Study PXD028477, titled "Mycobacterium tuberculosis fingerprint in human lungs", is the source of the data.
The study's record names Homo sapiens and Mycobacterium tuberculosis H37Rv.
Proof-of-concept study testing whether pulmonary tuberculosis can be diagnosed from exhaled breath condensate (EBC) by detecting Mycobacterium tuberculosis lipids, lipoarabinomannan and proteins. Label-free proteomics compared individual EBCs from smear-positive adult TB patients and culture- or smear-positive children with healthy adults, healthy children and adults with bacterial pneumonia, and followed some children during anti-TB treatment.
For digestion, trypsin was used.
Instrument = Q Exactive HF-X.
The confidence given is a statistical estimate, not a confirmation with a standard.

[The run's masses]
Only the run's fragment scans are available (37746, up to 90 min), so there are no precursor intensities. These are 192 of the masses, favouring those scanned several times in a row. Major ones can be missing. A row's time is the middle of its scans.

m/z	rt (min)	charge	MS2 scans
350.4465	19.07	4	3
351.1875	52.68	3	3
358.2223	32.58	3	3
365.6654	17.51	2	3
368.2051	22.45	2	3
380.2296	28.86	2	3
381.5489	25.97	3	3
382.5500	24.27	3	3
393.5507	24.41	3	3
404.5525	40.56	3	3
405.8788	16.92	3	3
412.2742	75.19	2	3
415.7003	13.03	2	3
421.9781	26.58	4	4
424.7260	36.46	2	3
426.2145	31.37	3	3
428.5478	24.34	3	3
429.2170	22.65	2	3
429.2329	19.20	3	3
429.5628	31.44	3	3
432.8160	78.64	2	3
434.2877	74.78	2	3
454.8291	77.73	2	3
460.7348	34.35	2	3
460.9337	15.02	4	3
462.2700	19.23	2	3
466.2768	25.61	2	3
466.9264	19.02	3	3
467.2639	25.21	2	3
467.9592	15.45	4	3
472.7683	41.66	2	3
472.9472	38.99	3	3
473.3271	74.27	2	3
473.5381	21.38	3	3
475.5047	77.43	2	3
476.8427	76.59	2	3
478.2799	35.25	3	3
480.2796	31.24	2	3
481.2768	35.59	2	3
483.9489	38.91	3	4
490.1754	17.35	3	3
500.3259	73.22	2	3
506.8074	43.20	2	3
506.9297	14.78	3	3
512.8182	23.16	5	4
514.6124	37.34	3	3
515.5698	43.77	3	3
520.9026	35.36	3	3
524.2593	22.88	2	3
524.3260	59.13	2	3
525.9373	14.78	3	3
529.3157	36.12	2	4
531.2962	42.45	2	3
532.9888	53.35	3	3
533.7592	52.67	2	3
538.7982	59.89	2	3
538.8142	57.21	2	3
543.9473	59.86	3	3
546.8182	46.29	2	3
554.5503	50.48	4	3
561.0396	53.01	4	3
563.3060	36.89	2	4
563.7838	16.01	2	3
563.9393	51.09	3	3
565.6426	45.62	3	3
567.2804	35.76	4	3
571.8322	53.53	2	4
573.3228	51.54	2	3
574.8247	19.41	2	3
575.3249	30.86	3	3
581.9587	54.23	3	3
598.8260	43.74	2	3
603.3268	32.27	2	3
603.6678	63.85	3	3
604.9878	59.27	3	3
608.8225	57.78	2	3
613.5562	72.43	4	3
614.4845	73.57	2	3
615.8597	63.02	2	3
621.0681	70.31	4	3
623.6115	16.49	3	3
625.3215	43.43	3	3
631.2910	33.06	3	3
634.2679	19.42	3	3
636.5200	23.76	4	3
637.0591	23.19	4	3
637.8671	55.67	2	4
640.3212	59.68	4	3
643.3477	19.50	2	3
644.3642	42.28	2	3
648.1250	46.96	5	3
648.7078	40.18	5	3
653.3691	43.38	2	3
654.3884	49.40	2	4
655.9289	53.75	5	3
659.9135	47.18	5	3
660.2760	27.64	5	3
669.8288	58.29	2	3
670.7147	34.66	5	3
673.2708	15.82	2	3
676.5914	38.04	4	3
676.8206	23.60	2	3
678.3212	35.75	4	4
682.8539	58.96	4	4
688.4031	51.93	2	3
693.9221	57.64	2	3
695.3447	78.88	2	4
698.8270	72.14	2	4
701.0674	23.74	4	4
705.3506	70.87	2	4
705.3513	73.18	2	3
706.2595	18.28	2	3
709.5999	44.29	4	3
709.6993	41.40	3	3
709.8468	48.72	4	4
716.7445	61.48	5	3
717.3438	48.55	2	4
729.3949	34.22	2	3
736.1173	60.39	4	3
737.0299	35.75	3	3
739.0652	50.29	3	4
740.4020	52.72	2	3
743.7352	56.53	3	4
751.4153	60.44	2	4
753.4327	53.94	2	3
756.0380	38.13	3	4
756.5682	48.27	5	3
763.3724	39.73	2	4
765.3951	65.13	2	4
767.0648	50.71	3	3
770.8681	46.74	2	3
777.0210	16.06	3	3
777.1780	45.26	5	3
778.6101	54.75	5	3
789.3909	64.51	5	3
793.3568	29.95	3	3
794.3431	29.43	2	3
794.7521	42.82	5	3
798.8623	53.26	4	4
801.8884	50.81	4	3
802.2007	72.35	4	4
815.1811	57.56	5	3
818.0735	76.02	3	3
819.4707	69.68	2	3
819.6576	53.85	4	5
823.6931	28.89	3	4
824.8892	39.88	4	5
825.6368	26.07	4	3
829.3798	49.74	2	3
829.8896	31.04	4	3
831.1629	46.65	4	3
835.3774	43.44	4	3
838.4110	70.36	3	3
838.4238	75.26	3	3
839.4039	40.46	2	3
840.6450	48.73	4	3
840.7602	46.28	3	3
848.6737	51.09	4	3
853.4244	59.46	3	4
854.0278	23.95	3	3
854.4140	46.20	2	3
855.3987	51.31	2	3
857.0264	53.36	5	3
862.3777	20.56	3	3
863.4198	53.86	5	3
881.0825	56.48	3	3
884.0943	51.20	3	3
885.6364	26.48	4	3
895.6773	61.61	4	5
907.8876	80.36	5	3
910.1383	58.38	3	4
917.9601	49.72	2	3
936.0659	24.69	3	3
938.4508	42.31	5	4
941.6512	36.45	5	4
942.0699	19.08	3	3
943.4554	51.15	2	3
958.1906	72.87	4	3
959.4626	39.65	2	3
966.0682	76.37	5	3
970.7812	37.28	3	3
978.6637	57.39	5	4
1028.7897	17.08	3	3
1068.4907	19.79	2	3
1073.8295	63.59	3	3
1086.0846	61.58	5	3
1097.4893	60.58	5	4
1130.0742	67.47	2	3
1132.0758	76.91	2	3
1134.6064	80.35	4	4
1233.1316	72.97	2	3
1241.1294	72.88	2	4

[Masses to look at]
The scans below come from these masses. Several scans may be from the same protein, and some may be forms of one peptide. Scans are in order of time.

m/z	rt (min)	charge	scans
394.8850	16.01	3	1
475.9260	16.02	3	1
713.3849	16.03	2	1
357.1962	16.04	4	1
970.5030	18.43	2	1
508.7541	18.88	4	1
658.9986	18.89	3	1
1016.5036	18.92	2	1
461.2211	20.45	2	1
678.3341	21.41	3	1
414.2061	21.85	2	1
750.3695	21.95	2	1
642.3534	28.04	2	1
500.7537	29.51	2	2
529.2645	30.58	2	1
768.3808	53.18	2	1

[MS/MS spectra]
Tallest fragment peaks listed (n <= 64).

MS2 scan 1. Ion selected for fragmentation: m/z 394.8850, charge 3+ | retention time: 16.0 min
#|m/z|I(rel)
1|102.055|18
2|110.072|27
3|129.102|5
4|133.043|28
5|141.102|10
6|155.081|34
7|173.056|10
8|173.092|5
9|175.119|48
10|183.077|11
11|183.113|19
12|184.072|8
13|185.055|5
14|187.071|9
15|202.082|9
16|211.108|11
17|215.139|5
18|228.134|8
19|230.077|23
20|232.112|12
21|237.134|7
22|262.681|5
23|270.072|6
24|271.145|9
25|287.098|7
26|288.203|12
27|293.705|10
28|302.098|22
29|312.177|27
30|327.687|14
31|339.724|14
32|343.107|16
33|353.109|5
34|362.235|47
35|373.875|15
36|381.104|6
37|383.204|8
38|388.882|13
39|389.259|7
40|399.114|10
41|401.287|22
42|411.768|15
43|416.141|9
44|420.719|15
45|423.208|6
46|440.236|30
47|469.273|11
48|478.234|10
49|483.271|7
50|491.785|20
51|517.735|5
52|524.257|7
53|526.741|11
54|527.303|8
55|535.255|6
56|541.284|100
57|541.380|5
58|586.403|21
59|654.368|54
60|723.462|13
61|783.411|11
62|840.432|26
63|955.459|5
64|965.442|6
Rank 1: EAC(+57.02)VHK(+57.02)ILR (0.90)
Source protein: Serotransferrin (TF, P02787)
Marked peaks: 102.06 -> a1, 110.07 -> immonium H, 133.04 -> immonium C(cam), 173.09 -> a2, 175.12 -> y1, 183.08 -> b2-H2O, 288.20 -> y2, 293.71 -> y4^2, 343.11 -> b3-H2O, 362.24 -> y5^2, 388.88 -> precursor-H2O^3, 401.29 -> y3, 411.77 -> y6^2, 483.27 -> y7-NH3^2, 491.79 -> y7^2, 527.30 -> y8^2, 586.40 -> y4, 723.46 -> y5

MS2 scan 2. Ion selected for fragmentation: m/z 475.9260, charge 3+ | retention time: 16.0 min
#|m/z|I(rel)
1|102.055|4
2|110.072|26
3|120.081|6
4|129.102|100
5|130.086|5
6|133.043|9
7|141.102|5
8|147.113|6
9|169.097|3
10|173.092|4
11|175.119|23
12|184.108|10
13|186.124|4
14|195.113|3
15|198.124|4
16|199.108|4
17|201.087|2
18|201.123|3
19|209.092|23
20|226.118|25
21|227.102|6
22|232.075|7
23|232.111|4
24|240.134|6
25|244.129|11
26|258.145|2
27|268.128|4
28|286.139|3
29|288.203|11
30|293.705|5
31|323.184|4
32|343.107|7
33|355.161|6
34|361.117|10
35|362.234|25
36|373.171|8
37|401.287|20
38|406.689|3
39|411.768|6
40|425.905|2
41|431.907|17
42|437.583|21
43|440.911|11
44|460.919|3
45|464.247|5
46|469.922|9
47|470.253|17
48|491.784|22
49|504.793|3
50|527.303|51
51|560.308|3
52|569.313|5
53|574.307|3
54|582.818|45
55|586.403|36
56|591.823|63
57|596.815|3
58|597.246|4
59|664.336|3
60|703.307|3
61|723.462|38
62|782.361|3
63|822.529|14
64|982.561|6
Against scan 1, the neutral mass is about 243.12 Da heavier. Recurring here: that scan's y3, y4, y4^2, y5, y5^2, y6^2, y7^2 and y8^2.
Rank 1: DKEAC(+57.02)VHK(+57.02)ILR (0.90)
Source protein: Serotransferrin (TF, P02787)
Marked peaks: 102.06 -> immonium E, 110.07 -> immonium H, 133.04 -> immonium C(cam), 173.09 -> int EA-CO, 175.12 -> y1, 201.09 -> int EA, 226.12 -> b2-H2O, 227.10 -> b2-NH3, 232.08 -> int AC(+57.02), 240.13 -> int KE-H2O, 244.13 -> b2, 258.15 -> int KE, 288.20 -> y2, 293.71 -> y4^2, 323.18 -> int HK(+57.02), 343.11 -> int EAC(+57.02)-H2O, 355.16 -> b3-H2O, 361.12 -> int EAC(+57.02), 362.23 -> y5^2, 373.17 -> b3, 401.29 -> y3, 411.77 -> y6^2, 437.58 -> y10^3, 469.92 -> precursor-H2O^3, 470.25 -> precursor-NH3^3, 491.78 -> y7^2, 527.30 -> y8^2, 582.82 -> y9-H2O^2, 586.40 -> y4, 591.82 -> y9^2, 703.31 -> b6, 723.46 -> y5, 822.53 -> y6, 982.56 -> y7

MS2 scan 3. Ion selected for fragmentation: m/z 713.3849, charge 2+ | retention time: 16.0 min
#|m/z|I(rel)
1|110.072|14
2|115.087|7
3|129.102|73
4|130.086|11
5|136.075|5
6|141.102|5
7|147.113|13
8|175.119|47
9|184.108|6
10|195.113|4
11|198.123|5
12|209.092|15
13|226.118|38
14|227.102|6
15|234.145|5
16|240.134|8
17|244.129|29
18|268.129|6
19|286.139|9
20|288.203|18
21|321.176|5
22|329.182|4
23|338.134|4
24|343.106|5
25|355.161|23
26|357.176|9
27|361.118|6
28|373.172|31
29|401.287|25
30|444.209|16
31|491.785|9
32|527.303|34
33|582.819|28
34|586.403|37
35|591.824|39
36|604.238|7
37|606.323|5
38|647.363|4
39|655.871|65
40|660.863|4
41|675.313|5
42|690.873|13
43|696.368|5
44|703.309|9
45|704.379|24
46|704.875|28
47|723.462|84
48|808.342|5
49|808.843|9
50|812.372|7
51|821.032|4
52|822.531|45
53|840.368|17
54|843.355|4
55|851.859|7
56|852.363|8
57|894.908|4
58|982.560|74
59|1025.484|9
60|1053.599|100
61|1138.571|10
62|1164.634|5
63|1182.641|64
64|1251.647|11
The same neutral mass as scan 2, at another charge and at about the same time. The peaks in common include that scan's y3, y4, y5, y6, y7, y7^2, y8^2 and y9^2.
Rank 1: DKEAC(+57.02)VHK(+57.02)ILR (0.90)
Source protein: Serotransferrin (TF, P02787)
Marked peaks: 110.07 -> immonium H, 175.12 -> y1, 226.12 -> b2-H2O, 227.10 -> b2-NH3, 244.13 -> b2, 288.20 -> y2, 329.18 -> int KEA, 343.11 -> int EAC(+57.02)-H2O, 355.16 -> b3-H2O, 361.12 -> int EAC(+57.02), 373.17 -> b3, 401.29 -> y3, 444.21 -> b4, 491.79 -> y7^2, 527.30 -> y8^2, 582.82 -> y9-H2O^2, 586.40 -> y4, 591.82 -> y9^2, 604.24 -> b5, 647.36 -> y10-NH3^2, 655.87 -> y10^2, 675.31 -> a6, 703.31 -> b6, 704.38 -> precursor-H2O^2, 704.88 -> precursor-NH3^2, 723.46 -> y5, 812.37 -> a7, 822.53 -> y6, 840.37 -> b7, 982.56 -> y7, 1025.48 -> b8, 1053.60 -> y8, 1138.57 -> b9, 1164.63 -> y9-H2O, 1182.64 -> y9, 1251.65 -> b10

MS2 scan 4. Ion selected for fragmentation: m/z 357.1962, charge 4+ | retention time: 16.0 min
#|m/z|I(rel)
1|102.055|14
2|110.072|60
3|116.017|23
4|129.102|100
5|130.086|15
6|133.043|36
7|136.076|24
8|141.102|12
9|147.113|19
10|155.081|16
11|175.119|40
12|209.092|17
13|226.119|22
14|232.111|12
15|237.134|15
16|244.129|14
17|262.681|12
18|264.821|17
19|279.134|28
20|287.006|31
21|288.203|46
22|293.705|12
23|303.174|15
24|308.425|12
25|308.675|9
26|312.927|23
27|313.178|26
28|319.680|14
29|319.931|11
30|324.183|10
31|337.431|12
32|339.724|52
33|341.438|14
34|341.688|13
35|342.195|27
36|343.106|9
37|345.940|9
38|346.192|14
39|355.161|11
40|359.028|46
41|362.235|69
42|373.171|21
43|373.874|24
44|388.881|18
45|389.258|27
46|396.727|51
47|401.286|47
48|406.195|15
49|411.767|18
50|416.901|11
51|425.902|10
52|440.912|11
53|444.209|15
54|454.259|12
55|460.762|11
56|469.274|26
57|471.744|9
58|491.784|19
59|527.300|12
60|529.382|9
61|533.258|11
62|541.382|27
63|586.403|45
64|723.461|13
Same neutral mass as scan 3, in a different charge state and at about the same time. The peaks in common include scan 3's b4, y1, y2, y3, y4, y5, y7^2 and y8^2.
Rank 1: DKEAC(+57.02)VHK(+57.02)ILR (0.85)
Source protein: Serotransferrin (TF, P02787)
Marked peaks: 102.06 -> immonium E, 110.07 -> immonium H, 133.04 -> immonium C(cam), 175.12 -> y1, 226.12 -> b2-H2O, 244.13 -> b2, 288.20 -> y2, 293.71 -> y4^2, 355.16 -> b3-H2O, 362.24 -> y5^2, 373.17 -> b3, 401.29 -> y3, 411.77 -> y6^2, 444.21 -> b4, 491.78 -> y7^2, 527.30 -> y8^2, 586.40 -> y4, 723.46 -> y5

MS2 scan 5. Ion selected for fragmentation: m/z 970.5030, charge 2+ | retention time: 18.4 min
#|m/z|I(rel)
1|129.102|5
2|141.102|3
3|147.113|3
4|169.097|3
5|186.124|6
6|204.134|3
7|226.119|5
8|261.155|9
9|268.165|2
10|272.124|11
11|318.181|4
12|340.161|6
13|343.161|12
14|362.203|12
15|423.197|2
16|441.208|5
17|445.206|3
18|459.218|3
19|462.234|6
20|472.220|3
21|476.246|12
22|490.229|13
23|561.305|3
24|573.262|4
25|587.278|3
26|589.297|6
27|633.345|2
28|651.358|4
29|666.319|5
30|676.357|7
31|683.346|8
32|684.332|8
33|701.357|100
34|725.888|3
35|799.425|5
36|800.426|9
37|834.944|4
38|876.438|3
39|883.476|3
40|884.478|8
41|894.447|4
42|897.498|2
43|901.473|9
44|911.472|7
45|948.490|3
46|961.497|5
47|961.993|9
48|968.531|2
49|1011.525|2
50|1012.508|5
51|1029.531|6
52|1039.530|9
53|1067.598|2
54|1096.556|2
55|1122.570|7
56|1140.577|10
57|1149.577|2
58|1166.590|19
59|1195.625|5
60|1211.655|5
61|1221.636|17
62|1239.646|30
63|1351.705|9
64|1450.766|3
Rank 1: GDVAFVK(+57.02)HQTVPQNTGGK (0.90)
Source protein: Serotransferrin (TF, P02787)
Marked peaks: 129.10 -> y1-H2O, 147.11 -> y1, 186.12 -> y2-H2O, 204.13 -> y2, 226.12 -> int PQ, 261.16 -> y3, 272.12 -> b3, 318.18 -> int VAF, 340.16 -> int PQN, 343.16 -> b4, 362.20 -> y4, 441.21 -> int PQNT, 459.22 -> y5-NH3, 462.23 -> a5, 472.22 -> b5-H2O, 476.25 -> y5, 490.23 -> b5, 561.31 -> a6, 587.28 -> y6-NH3, 589.30 -> b6, 676.36 -> y12^2, 683.35 -> y7-H2O, 684.33 -> y7-NH3, 701.36 -> y7, 725.89 -> y13^2, 799.43 -> y14^2, 800.43 -> y8, 834.94 -> y15^2, 883.48 -> a8, 884.48 -> y16^2, 894.45 -> b8-NH3, 901.47 -> y9, 911.47 -> b8, 961.50 -> precursor-H2O^2, 961.99 -> precursor-NH3^2, 1011.53 -> y10-H2O, 1012.51 -> y10-NH3, 1029.53 -> y10, 1039.53 -> b9, 1122.57 -> b10-H2O, 1140.58 -> b10, 1166.59 -> y11, 1211.66 -> a11, 1221.64 -> b11-H2O, 1239.65 -> b11, 1351.71 -> y12, 1450.77 -> y13

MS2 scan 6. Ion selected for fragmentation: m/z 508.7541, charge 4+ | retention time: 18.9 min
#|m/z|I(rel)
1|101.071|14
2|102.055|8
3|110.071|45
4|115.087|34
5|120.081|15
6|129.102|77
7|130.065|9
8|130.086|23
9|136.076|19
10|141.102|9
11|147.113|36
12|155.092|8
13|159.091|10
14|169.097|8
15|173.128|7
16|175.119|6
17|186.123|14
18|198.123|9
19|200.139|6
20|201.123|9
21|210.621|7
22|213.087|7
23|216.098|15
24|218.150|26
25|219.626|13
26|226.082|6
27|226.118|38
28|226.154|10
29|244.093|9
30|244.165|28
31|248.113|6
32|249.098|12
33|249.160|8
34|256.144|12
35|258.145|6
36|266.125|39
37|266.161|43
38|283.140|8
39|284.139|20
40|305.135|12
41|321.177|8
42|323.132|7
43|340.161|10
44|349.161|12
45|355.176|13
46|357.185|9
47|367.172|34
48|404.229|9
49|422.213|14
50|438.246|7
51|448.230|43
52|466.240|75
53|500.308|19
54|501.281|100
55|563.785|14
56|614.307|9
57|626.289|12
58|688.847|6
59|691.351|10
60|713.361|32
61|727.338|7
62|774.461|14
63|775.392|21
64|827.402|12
Rank 1: HQTVPQNTGGK(+57.02)NPDPWAK (0.70)
Source protein: Serotransferrin (TF, P02787), if the peptide is right
Marked peaks: 101.07 -> immonium Q, 110.07 -> immonium H, 129.10 -> y1-H2O, 130.09 -> y1-NH3, 147.11 -> y1, 159.09 -> immonium W, 198.12 -> int PQ-CO, 200.14 -> y2-H2O, 201.12 -> y2-NH3, 213.09 -> int PD, 216.10 -> int NT, 218.15 -> y2, 226.12 -> int PQ, 248.11 -> b2-H2O, 249.10 -> b2-NH3, 256.14 -> int PW-CO, 266.13 -> b2, 284.14 -> int PW, 340.16 -> int PQN, 349.16 -> b3-H2O, 355.18 -> int PWA, 357.19 -> y6^2, 367.17 -> b3, 404.23 -> y3, 438.25 -> a4, 448.23 -> b4-H2O, 466.24 -> b4, 501.28 -> y4, 563.79 -> y10^2, 614.31 -> y11^2, 691.35 -> b6, 713.36 -> y6, 827.40 -> y7

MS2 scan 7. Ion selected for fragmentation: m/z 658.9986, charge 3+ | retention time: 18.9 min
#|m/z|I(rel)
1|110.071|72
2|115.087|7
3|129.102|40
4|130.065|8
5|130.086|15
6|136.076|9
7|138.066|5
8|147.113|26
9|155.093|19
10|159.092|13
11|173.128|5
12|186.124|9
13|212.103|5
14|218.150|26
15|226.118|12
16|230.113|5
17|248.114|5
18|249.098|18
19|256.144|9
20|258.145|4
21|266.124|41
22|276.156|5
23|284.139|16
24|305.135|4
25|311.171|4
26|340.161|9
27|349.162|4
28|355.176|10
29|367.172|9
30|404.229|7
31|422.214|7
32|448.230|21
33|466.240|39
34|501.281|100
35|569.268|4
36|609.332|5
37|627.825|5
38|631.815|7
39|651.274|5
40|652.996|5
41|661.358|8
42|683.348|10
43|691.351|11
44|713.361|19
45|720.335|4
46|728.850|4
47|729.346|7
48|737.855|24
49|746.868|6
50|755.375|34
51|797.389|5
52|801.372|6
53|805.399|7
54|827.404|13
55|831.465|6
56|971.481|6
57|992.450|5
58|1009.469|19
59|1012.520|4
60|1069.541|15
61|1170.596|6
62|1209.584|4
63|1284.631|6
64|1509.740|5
Rank 1: HQTVPQNTGGKNPDPWAK (0.99)
Source protein: Serotransferrin (TF, P02787)
Marked peaks: 110.07 -> immonium H, 129.10 -> y1-H2O, 130.09 -> y1-NH3, 147.11 -> y1, 159.09 -> immonium W, 186.12 -> int GK, 212.10 -> int NP, 218.15 -> y2, 226.12 -> int PQ, 230.11 -> int QT, 248.11 -> b2-H2O, 249.10 -> b2-NH3, 256.14 -> int PW-CO, 266.12 -> b2, 284.14 -> int PW, 340.16 -> int PQN, 349.16 -> b3-H2O, 355.18 -> int PWA, 367.17 -> b3, 404.23 -> y3, 448.23 -> b4-H2O, 466.24 -> b4, 501.28 -> y4, 631.82 -> b12^2, 653.00 -> precursor-H2O^3, 691.35 -> b6, 713.36 -> y6, 728.85 -> b14-H2O^2, 729.35 -> b14-NH3^2, 737.86 -> b14^2, 746.87 -> y14-NH3^2, 755.38 -> y14^2, 805.40 -> b7, 827.40 -> y7, 1012.52 -> y9, 1069.54 -> y10, 1170.60 -> y11, 1284.63 -> y12, 1509.74 -> y14

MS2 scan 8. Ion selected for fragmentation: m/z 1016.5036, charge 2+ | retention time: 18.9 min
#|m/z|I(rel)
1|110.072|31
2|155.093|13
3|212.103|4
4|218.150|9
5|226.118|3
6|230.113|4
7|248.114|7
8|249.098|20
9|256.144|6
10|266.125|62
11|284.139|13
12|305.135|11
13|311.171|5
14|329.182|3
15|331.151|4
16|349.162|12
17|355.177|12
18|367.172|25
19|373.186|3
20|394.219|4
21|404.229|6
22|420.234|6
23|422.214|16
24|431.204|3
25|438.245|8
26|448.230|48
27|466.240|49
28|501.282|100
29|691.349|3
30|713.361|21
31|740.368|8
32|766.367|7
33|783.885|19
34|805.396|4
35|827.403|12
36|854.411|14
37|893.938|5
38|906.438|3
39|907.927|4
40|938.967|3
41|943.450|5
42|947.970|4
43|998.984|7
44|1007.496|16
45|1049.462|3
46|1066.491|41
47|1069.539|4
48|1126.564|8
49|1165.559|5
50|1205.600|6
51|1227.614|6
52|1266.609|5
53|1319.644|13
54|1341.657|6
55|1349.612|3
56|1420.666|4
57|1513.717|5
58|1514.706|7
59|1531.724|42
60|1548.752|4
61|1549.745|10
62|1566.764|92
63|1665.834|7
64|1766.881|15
Relative to scan 7, the neutral mass is about 57.02 Da heavier. The peaks in common include scan 7's b4, b6, b7, y2, y3, y4, y6 and y7. Shifted by that mass, divided by the ion's charge: that scan's b14^2 to 766.37, y9 to 1069.54, y10 to 1126.56, y11 to 1227.61, y12 to 1341.66.
Rank 1: HQTVPQNTGGK(+57.02)NPDPWAK (0.75)
Source protein: Serotransferrin (TF, P02787), if the peptide is right
Marked peaks: 110.07 -> immonium H, 212.10 -> int NP, 218.15 -> y2, 226.12 -> int PQ, 230.11 -> int QT, 248.11 -> b2-H2O, 249.10 -> b2-NH3, 256.14 -> int PW-CO, 266.13 -> b2, 284.14 -> int PW, 311.17 -> int QTV-H2O, 329.18 -> int QTV, 349.16 -> b3-H2O, 355.18 -> int PWA, 367.17 -> b3, 404.23 -> y3, 438.25 -> a4, 448.23 -> b4-H2O, 466.24 -> b4, 501.28 -> y4, 691.35 -> b6, 713.36 -> y6, 766.37 -> b14^2, 783.89 -> y14^2, 805.40 -> b7, 827.40 -> y7, 906.44 -> b8, 907.93 -> b16^2, 938.97 -> y17-H2O^2, 943.45 -> b17^2, 947.97 -> y17^2, 1007.50 -> precursor-H2O^2, 1069.54 -> y9, 1126.56 -> y10, 1205.60 -> b11, 1227.61 -> y11, 1319.64 -> b12, 1341.66 -> y12, 1513.72 -> b14-H2O, 1514.71 -> b14-NH3, 1531.72 -> b14, 1548.75 -> y14-H2O, 1549.75 -> y14-NH3, 1566.76 -> y14, 1665.83 -> y15, 1766.88 -> y16

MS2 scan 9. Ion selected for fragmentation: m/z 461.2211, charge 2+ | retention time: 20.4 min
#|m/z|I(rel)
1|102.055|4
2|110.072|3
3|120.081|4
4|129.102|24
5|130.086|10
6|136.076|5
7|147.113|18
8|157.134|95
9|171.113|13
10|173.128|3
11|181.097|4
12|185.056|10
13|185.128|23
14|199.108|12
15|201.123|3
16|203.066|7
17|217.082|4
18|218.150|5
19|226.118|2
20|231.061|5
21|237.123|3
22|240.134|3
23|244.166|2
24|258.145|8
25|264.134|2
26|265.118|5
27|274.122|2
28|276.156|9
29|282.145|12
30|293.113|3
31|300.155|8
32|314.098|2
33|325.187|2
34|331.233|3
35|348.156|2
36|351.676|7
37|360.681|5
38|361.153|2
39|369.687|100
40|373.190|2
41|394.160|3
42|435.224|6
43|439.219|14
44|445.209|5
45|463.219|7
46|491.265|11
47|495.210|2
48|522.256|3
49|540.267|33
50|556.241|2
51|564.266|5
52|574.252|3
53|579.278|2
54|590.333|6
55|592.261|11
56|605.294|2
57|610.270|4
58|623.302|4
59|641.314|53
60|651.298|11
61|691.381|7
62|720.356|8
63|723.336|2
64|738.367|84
Rank 1: DDTVC(+57.02)LAK (0.90)
Source protein: Serotransferrin (TF, P02787)
Marked peaks: 129.10 -> y1-H2O, 130.09 -> y1-NH3, 147.11 -> y1, 201.12 -> y2-NH3, 203.07 -> a2, 218.15 -> y2, 231.06 -> b2, 314.10 -> b3-H2O, 331.23 -> y3, 491.27 -> y4, 590.33 -> y5, 691.38 -> y6

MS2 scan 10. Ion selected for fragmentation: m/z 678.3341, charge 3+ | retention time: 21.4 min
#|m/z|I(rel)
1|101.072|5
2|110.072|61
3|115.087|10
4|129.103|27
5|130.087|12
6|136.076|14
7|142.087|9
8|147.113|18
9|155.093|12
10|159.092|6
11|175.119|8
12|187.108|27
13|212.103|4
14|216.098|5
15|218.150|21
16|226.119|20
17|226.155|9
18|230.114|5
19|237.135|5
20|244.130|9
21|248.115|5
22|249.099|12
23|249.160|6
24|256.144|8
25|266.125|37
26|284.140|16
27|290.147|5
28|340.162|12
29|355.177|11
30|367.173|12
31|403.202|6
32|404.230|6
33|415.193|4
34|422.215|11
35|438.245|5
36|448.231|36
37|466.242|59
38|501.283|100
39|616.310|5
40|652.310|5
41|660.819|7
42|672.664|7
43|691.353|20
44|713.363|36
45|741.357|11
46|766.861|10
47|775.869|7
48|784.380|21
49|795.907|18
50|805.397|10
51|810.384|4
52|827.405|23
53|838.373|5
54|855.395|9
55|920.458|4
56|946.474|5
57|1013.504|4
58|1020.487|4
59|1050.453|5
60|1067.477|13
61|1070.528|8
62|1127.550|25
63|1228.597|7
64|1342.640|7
Relative to scan 7, this peptide measures about 58.01 Da heavier. Recurring here: that scan's b6, b7, y1, y2, y3, y4, y6 and y7. Moved by the same mass, divided by the ion's charge: scan 7's b12^2 to 660.82, b14^2 to 766.86, y9 to 1070.53, y10 to 1127.55, y11 to 1228.60.
Rank 1: HQTVPQNTGGK(+58.01)NPDPWAK (0.75)
Source protein: Serotransferrin (TF, P02787), if the peptide is right
Marked peaks: 101.07 -> immonium Q, 110.07 -> immonium H, 129.10 -> y1-H2O, 130.09 -> y1-NH3, 147.11 -> y1, 159.09 -> immonium W, 212.10 -> int NP, 216.10 -> int NT, 218.15 -> y2, 226.12 -> int PQ, 230.11 -> int QT, 244.13 -> int GK(+58.01), 248.12 -> b2-H2O, 249.10 -> b2-NH3, 256.14 -> int PW-CO, 266.13 -> b2, 284.14 -> int PW, 340.16 -> int PQN, 355.18 -> int PWA, 367.17 -> b3, 403.20 -> b7^2, 404.23 -> y3, 415.19 -> int GGK(+58.01)N, 438.25 -> a4, 448.23 -> b4-H2O, 466.24 -> b4, 501.28 -> y4, 616.31 -> y5, 652.31 -> b12-NH3^2, 660.82 -> b12^2, 672.66 -> precursor-NH3^3, 691.35 -> b6, 713.36 -> y6, 766.86 -> b14^2, 775.87 -> y14-NH3^2, 784.38 -> y14^2, 805.40 -> b7, 810.38 -> y7-NH3, 827.41 -> y7, 1013.50 -> y8, 1020.49 -> b10, 1070.53 -> y9, 1127.55 -> y10, 1228.60 -> y11, 1342.64 -> y12

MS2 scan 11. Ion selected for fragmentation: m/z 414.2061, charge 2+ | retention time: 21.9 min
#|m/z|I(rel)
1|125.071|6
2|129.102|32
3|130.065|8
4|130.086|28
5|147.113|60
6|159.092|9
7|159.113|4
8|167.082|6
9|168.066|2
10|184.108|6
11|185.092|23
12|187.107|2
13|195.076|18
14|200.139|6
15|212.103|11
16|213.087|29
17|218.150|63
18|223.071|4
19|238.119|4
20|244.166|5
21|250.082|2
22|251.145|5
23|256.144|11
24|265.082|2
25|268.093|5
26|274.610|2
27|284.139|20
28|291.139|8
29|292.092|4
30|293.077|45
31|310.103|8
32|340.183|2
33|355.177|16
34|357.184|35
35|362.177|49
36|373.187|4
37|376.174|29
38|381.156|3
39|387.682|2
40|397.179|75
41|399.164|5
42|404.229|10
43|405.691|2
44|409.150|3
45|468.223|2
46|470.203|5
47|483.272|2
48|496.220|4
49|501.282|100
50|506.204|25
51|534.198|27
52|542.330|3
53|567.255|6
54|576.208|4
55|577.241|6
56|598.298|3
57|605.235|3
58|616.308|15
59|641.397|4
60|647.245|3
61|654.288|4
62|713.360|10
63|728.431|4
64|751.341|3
Against scan 7, this peptide measures about 1147.58 Da lighter. Recurring here: that scan's y1, y2, y3, y4 and y6.
Rank 1: NPDPWAK (0.99)
Source protein: Serotransferrin (TF, P02787)
Marked peaks: 129.10 -> y1-H2O, 130.09 -> y1-NH3, 147.11 -> y1, 159.09 -> immonium W, 184.11 -> a2, 185.09 -> int PD-CO, 195.08 -> b2-NH3, 200.14 -> y2-H2O, 212.10 -> b2, 213.09 -> int PD, 218.15 -> y2, 251.15 -> y4^2, 256.14 -> int PW-CO, 284.14 -> int PW, 310.10 -> b3-NH3, 355.18 -> int PWA, 357.18 -> y6^2, 399.16 -> int DPW, 404.23 -> y3, 405.69 -> precursor-NH3^2, 470.20 -> int DPWA, 483.27 -> y4-H2O, 496.22 -> int PDPW, 501.28 -> y4, 567.26 -> int PDPWA, 598.30 -> y5-H2O, 616.31 -> y5, 713.36 -> y6

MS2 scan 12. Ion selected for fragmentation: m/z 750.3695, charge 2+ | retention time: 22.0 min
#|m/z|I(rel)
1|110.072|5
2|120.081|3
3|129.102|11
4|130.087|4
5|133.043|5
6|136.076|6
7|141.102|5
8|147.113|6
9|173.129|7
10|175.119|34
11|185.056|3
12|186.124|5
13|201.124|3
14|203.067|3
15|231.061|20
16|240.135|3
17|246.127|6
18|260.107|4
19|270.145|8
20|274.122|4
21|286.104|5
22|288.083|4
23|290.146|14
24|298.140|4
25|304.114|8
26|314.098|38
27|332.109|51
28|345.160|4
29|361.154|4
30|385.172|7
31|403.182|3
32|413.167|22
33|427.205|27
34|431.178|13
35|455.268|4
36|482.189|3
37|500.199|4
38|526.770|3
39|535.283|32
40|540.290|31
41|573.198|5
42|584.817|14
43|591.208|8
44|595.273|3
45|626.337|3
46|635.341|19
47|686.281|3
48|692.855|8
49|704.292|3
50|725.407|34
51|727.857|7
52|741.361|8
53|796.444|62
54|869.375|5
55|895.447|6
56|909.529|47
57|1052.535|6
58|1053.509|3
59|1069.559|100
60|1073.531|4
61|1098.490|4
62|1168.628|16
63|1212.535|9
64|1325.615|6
Against scan 9, this peptide measures about 578.30 Da heavier. Recurring here: scan 9's b2. Shifted by that mass: scan 9's y1 to 725.41 (y5 here), y2 to 796.44 (y6 here), y3 to 909.53 (y7 here), y4 to 1069.56 (y8 here), y5 to 1168.63 (y9 here).
Rank 1: DDTVC(+57.02)LAK(+57.02)LHDR (0.90)
Source protein: Serotransferrin (TF, P02787)
Marked peaks: 110.07 -> immonium H, 133.04 -> immonium C(cam), 173.13 -> int TV-CO, 175.12 -> y1, 201.12 -> int TV, 203.07 -> a2, 231.06 -> b2, 246.13 -> int C(+57.02)L-CO, 260.11 -> int VC(+57.02), 274.12 -> int C(+57.02)L, 290.15 -> y2, 304.11 -> a3, 314.10 -> b3-H2O, 332.11 -> b3, 345.16 -> int C(+57.02)LA, 361.15 -> int TVC(+57.02), 403.18 -> a4, 413.17 -> b4-H2O, 427.21 -> y3, 431.18 -> b4, 455.27 -> y7^2, 526.77 -> y8-NH3^2, 535.28 -> y8^2, 540.29 -> y4, 573.20 -> b5-H2O, 584.82 -> y9^2, 591.21 -> b5, 626.34 -> y10-H2O^2, 635.34 -> y10^2, 686.28 -> b6-H2O, 692.86 -> y11^2, 704.29 -> b6, 725.41 -> y5, 741.36 -> precursor-H2O^2, 796.44 -> y6, 909.53 -> y7, 1052.54 -> y8-NH3, 1069.56 -> y8, 1073.53 -> b9, 1168.63 -> y9, 1325.62 -> b11

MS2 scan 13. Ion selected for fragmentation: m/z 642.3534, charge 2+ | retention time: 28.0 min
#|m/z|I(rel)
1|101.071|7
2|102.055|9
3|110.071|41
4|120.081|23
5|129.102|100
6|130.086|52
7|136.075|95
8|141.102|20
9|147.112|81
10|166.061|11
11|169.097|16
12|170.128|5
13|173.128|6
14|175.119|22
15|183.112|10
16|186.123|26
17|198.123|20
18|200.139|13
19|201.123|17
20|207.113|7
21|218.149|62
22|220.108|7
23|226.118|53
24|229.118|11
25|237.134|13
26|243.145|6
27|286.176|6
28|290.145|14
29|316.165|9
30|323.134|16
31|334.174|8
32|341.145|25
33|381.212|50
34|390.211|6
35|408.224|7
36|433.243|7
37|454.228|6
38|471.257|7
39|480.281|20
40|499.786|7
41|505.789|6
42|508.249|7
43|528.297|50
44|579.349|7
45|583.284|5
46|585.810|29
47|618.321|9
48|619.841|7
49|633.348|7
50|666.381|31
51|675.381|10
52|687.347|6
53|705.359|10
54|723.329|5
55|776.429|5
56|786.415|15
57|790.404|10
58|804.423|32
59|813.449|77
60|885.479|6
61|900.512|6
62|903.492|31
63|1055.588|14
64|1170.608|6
Rank 1: LDGK(+57.02)FSVVYAK (0.90)
Source protein: Alpha-2-HS-glycoprotein (AHSG, P02765)
Marked peaks: 120.08 -> immonium F, 129.10 -> y1-H2O, 130.09 -> y1-NH3, 136.08 -> immonium Y, 147.11 -> y1, 200.14 -> y2-H2O, 201.12 -> a2, 218.15 -> y2, 229.12 -> b2, 243.15 -> int GK(+57.02), 286.18 -> int SVV, 316.17 -> int FSV-H2O, 334.17 -> int FSV, 381.21 -> y3, 390.21 -> int GK(+57.02)F, 433.24 -> int FSVV, 454.23 -> b4-NH3, 471.26 -> b4, 480.28 -> y4, 499.79 -> y8^2, 528.30 -> y9^2, 579.35 -> y5, 585.81 -> y10^2, 618.32 -> b5, 633.35 -> precursor-H2O^2, 666.38 -> y6, 687.35 -> b6-H2O, 705.36 -> b6, 776.43 -> a7, 786.42 -> b7-H2O, 804.42 -> b7, 813.45 -> y7, 885.48 -> b8-H2O, 903.49 -> b8, 1055.59 -> y9, 1170.61 -> y10

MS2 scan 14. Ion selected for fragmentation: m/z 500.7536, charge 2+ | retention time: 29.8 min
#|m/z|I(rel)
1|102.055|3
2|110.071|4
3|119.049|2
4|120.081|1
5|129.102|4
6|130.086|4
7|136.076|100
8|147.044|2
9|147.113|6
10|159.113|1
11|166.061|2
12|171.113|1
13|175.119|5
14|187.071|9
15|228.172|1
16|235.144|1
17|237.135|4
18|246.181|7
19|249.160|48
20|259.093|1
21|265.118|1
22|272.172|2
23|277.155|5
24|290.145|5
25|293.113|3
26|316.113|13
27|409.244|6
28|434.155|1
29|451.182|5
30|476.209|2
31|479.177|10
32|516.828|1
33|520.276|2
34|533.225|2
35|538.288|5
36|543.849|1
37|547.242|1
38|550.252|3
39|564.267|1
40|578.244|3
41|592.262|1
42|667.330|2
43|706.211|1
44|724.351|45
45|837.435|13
Rank 1: YLGEEYVK (0.99)
Source protein: Serotransferrin (TF, P02787)
Marked peaks: 102.06 -> immonium E, 129.10 -> y1-H2O, 130.09 -> y1-NH3, 136.08 -> immonium Y, 147.11 -> y1, 171.11 -> int LG, 187.07 -> int GE, 228.17 -> y2-H2O, 246.18 -> y2, 249.16 -> a2, 259.09 -> int EE, 265.12 -> int EY-CO, 277.16 -> b2, 293.11 -> int EY, 316.11 -> int GEE, 409.24 -> y3, 479.18 -> int GEEY, 520.28 -> y4-H2O, 538.29 -> y4, 564.27 -> a5, 592.26 -> b5, 667.33 -> y5, 724.35 -> y6, 837.44 -> y7

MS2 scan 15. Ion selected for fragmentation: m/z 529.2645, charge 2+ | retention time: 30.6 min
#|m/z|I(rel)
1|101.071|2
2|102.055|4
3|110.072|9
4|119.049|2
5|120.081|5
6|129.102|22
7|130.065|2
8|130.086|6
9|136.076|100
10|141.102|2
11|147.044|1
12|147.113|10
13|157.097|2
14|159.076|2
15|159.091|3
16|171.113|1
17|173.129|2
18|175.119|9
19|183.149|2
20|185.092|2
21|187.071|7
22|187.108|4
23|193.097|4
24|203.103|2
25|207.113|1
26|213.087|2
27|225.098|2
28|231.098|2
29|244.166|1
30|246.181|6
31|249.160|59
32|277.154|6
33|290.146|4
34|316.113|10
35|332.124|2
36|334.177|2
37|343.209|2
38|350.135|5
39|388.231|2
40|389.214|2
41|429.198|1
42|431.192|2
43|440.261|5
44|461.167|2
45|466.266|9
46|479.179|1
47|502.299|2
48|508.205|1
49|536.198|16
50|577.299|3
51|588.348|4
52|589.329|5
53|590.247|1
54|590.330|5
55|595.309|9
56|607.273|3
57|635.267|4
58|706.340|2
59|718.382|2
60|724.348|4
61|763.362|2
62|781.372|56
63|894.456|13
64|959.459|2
Rank 1: YLGEE(+57.02)YVK (0.40)
Source protein: Serotransferrin (TF, P02787), if the peptide is right
Marked peaks: 102.06 -> immonium E, 129.10 -> y1-H2O, 130.09 -> y1-NH3, 136.08 -> immonium Y, 147.11 -> y1, 159.08 -> int GE-CO, 171.11 -> int LG, 187.07 -> int GE, 246.18 -> y2, 249.16 -> a2, 277.15 -> b2, 316.11 -> int EE(+57.02), 332.12 -> int E(+57.02)Y-H2O, 334.18 -> b3, 350.14 -> int E(+57.02)Y, 461.17 -> int EE(+57.02)Y-H2O, 479.18 -> int EE(+57.02)Y, 536.20 -> int GEE(+57.02)Y, 577.30 -> y4-H2O, 595.31 -> y4, 706.34 -> y5-H2O, 724.35 -> y5, 763.36 -> y6-H2O, 781.37 -> y6, 894.46 -> y7

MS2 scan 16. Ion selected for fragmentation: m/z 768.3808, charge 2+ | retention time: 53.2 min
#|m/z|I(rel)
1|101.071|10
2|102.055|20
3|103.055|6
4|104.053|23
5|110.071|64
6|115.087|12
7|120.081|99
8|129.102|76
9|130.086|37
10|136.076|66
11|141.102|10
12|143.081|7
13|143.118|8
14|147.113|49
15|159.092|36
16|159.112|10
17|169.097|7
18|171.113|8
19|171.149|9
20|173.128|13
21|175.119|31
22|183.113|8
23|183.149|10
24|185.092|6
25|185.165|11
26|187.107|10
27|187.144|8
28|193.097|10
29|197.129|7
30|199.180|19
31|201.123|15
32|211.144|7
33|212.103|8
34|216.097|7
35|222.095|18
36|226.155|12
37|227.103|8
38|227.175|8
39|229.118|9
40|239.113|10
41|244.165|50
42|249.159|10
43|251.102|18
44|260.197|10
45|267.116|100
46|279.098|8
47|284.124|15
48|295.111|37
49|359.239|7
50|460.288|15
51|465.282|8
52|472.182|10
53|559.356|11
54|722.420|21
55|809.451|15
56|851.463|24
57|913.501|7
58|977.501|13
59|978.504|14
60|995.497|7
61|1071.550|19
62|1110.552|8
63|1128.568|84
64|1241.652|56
Rank 1: MYLGYE(+57.02)YVTAIR (0.25)
Source protein: Serotransferrin (TF, P02787), if the peptide is right
Marked peaks: 104.05 -> immonium M, 136.08 -> immonium Y, 175.12 -> y1, 267.12 -> a2, 295.11 -> b2, 359.24 -> y3, 460.29 -> y4, 559.36 -> y5, 722.42 -> y6, 1071.55 -> y8, 1110.55 -> y9-H2O, 1128.57 -> y9, 1241.65 -> y10

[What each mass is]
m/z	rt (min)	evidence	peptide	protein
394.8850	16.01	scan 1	EAC(+57.02)VHK(+57.02)ILR	TF
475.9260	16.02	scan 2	DKEAC(+57.02)VHK(+57.02)ILR	TF
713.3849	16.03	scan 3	DKEAC(+57.02)VHK(+57.02)ILR	TF
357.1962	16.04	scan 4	DKEAC(+57.02)VHK(+57.02)ILR	TF
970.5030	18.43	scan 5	GDVAFVK(+57.02)HQTVPQNTGGK	TF
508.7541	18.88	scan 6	HQTVPQNTGGK(+57.02)NPDPWAK (uncertain)	TF, if the peptide is right
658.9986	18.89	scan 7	HQTVPQNTGGKNPDPWAK	TF
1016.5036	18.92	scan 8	HQTVPQNTGGK(+57.02)NPDPWAK (uncertain)	TF, if the peptide is right
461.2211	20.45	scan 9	DDTVC(+57.02)LAK	TF
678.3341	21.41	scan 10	HQTVPQNTGGK(+58.01)NPDPWAK (uncertain)	TF, if the peptide is right
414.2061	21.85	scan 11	NPDPWAK	TF
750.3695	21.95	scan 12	DDTVC(+57.02)LAK(+57.02)LHDR	TF
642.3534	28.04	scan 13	LDGK(+57.02)FSVVYAK	AHSG
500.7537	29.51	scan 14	YLGEEYVK	TF
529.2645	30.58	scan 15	YLGEE(+57.02)YVK (only a guess)	TF, if the peptide is right
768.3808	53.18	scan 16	MYLGYE(+57.02)YVTAIR (only a guess)	TF, if the peptide is right

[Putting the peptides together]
- Scans 1, 2, 3, 4, 5, 7, 9, 11, 12 and 14: 8 peptides of Serotransferrin (TF, P02787). These scans cover residues 547-571, 611-621, 652-663 and 669-676 of its 698 residues. Scans 6, 8, 10, 15 and 16 may belong here too.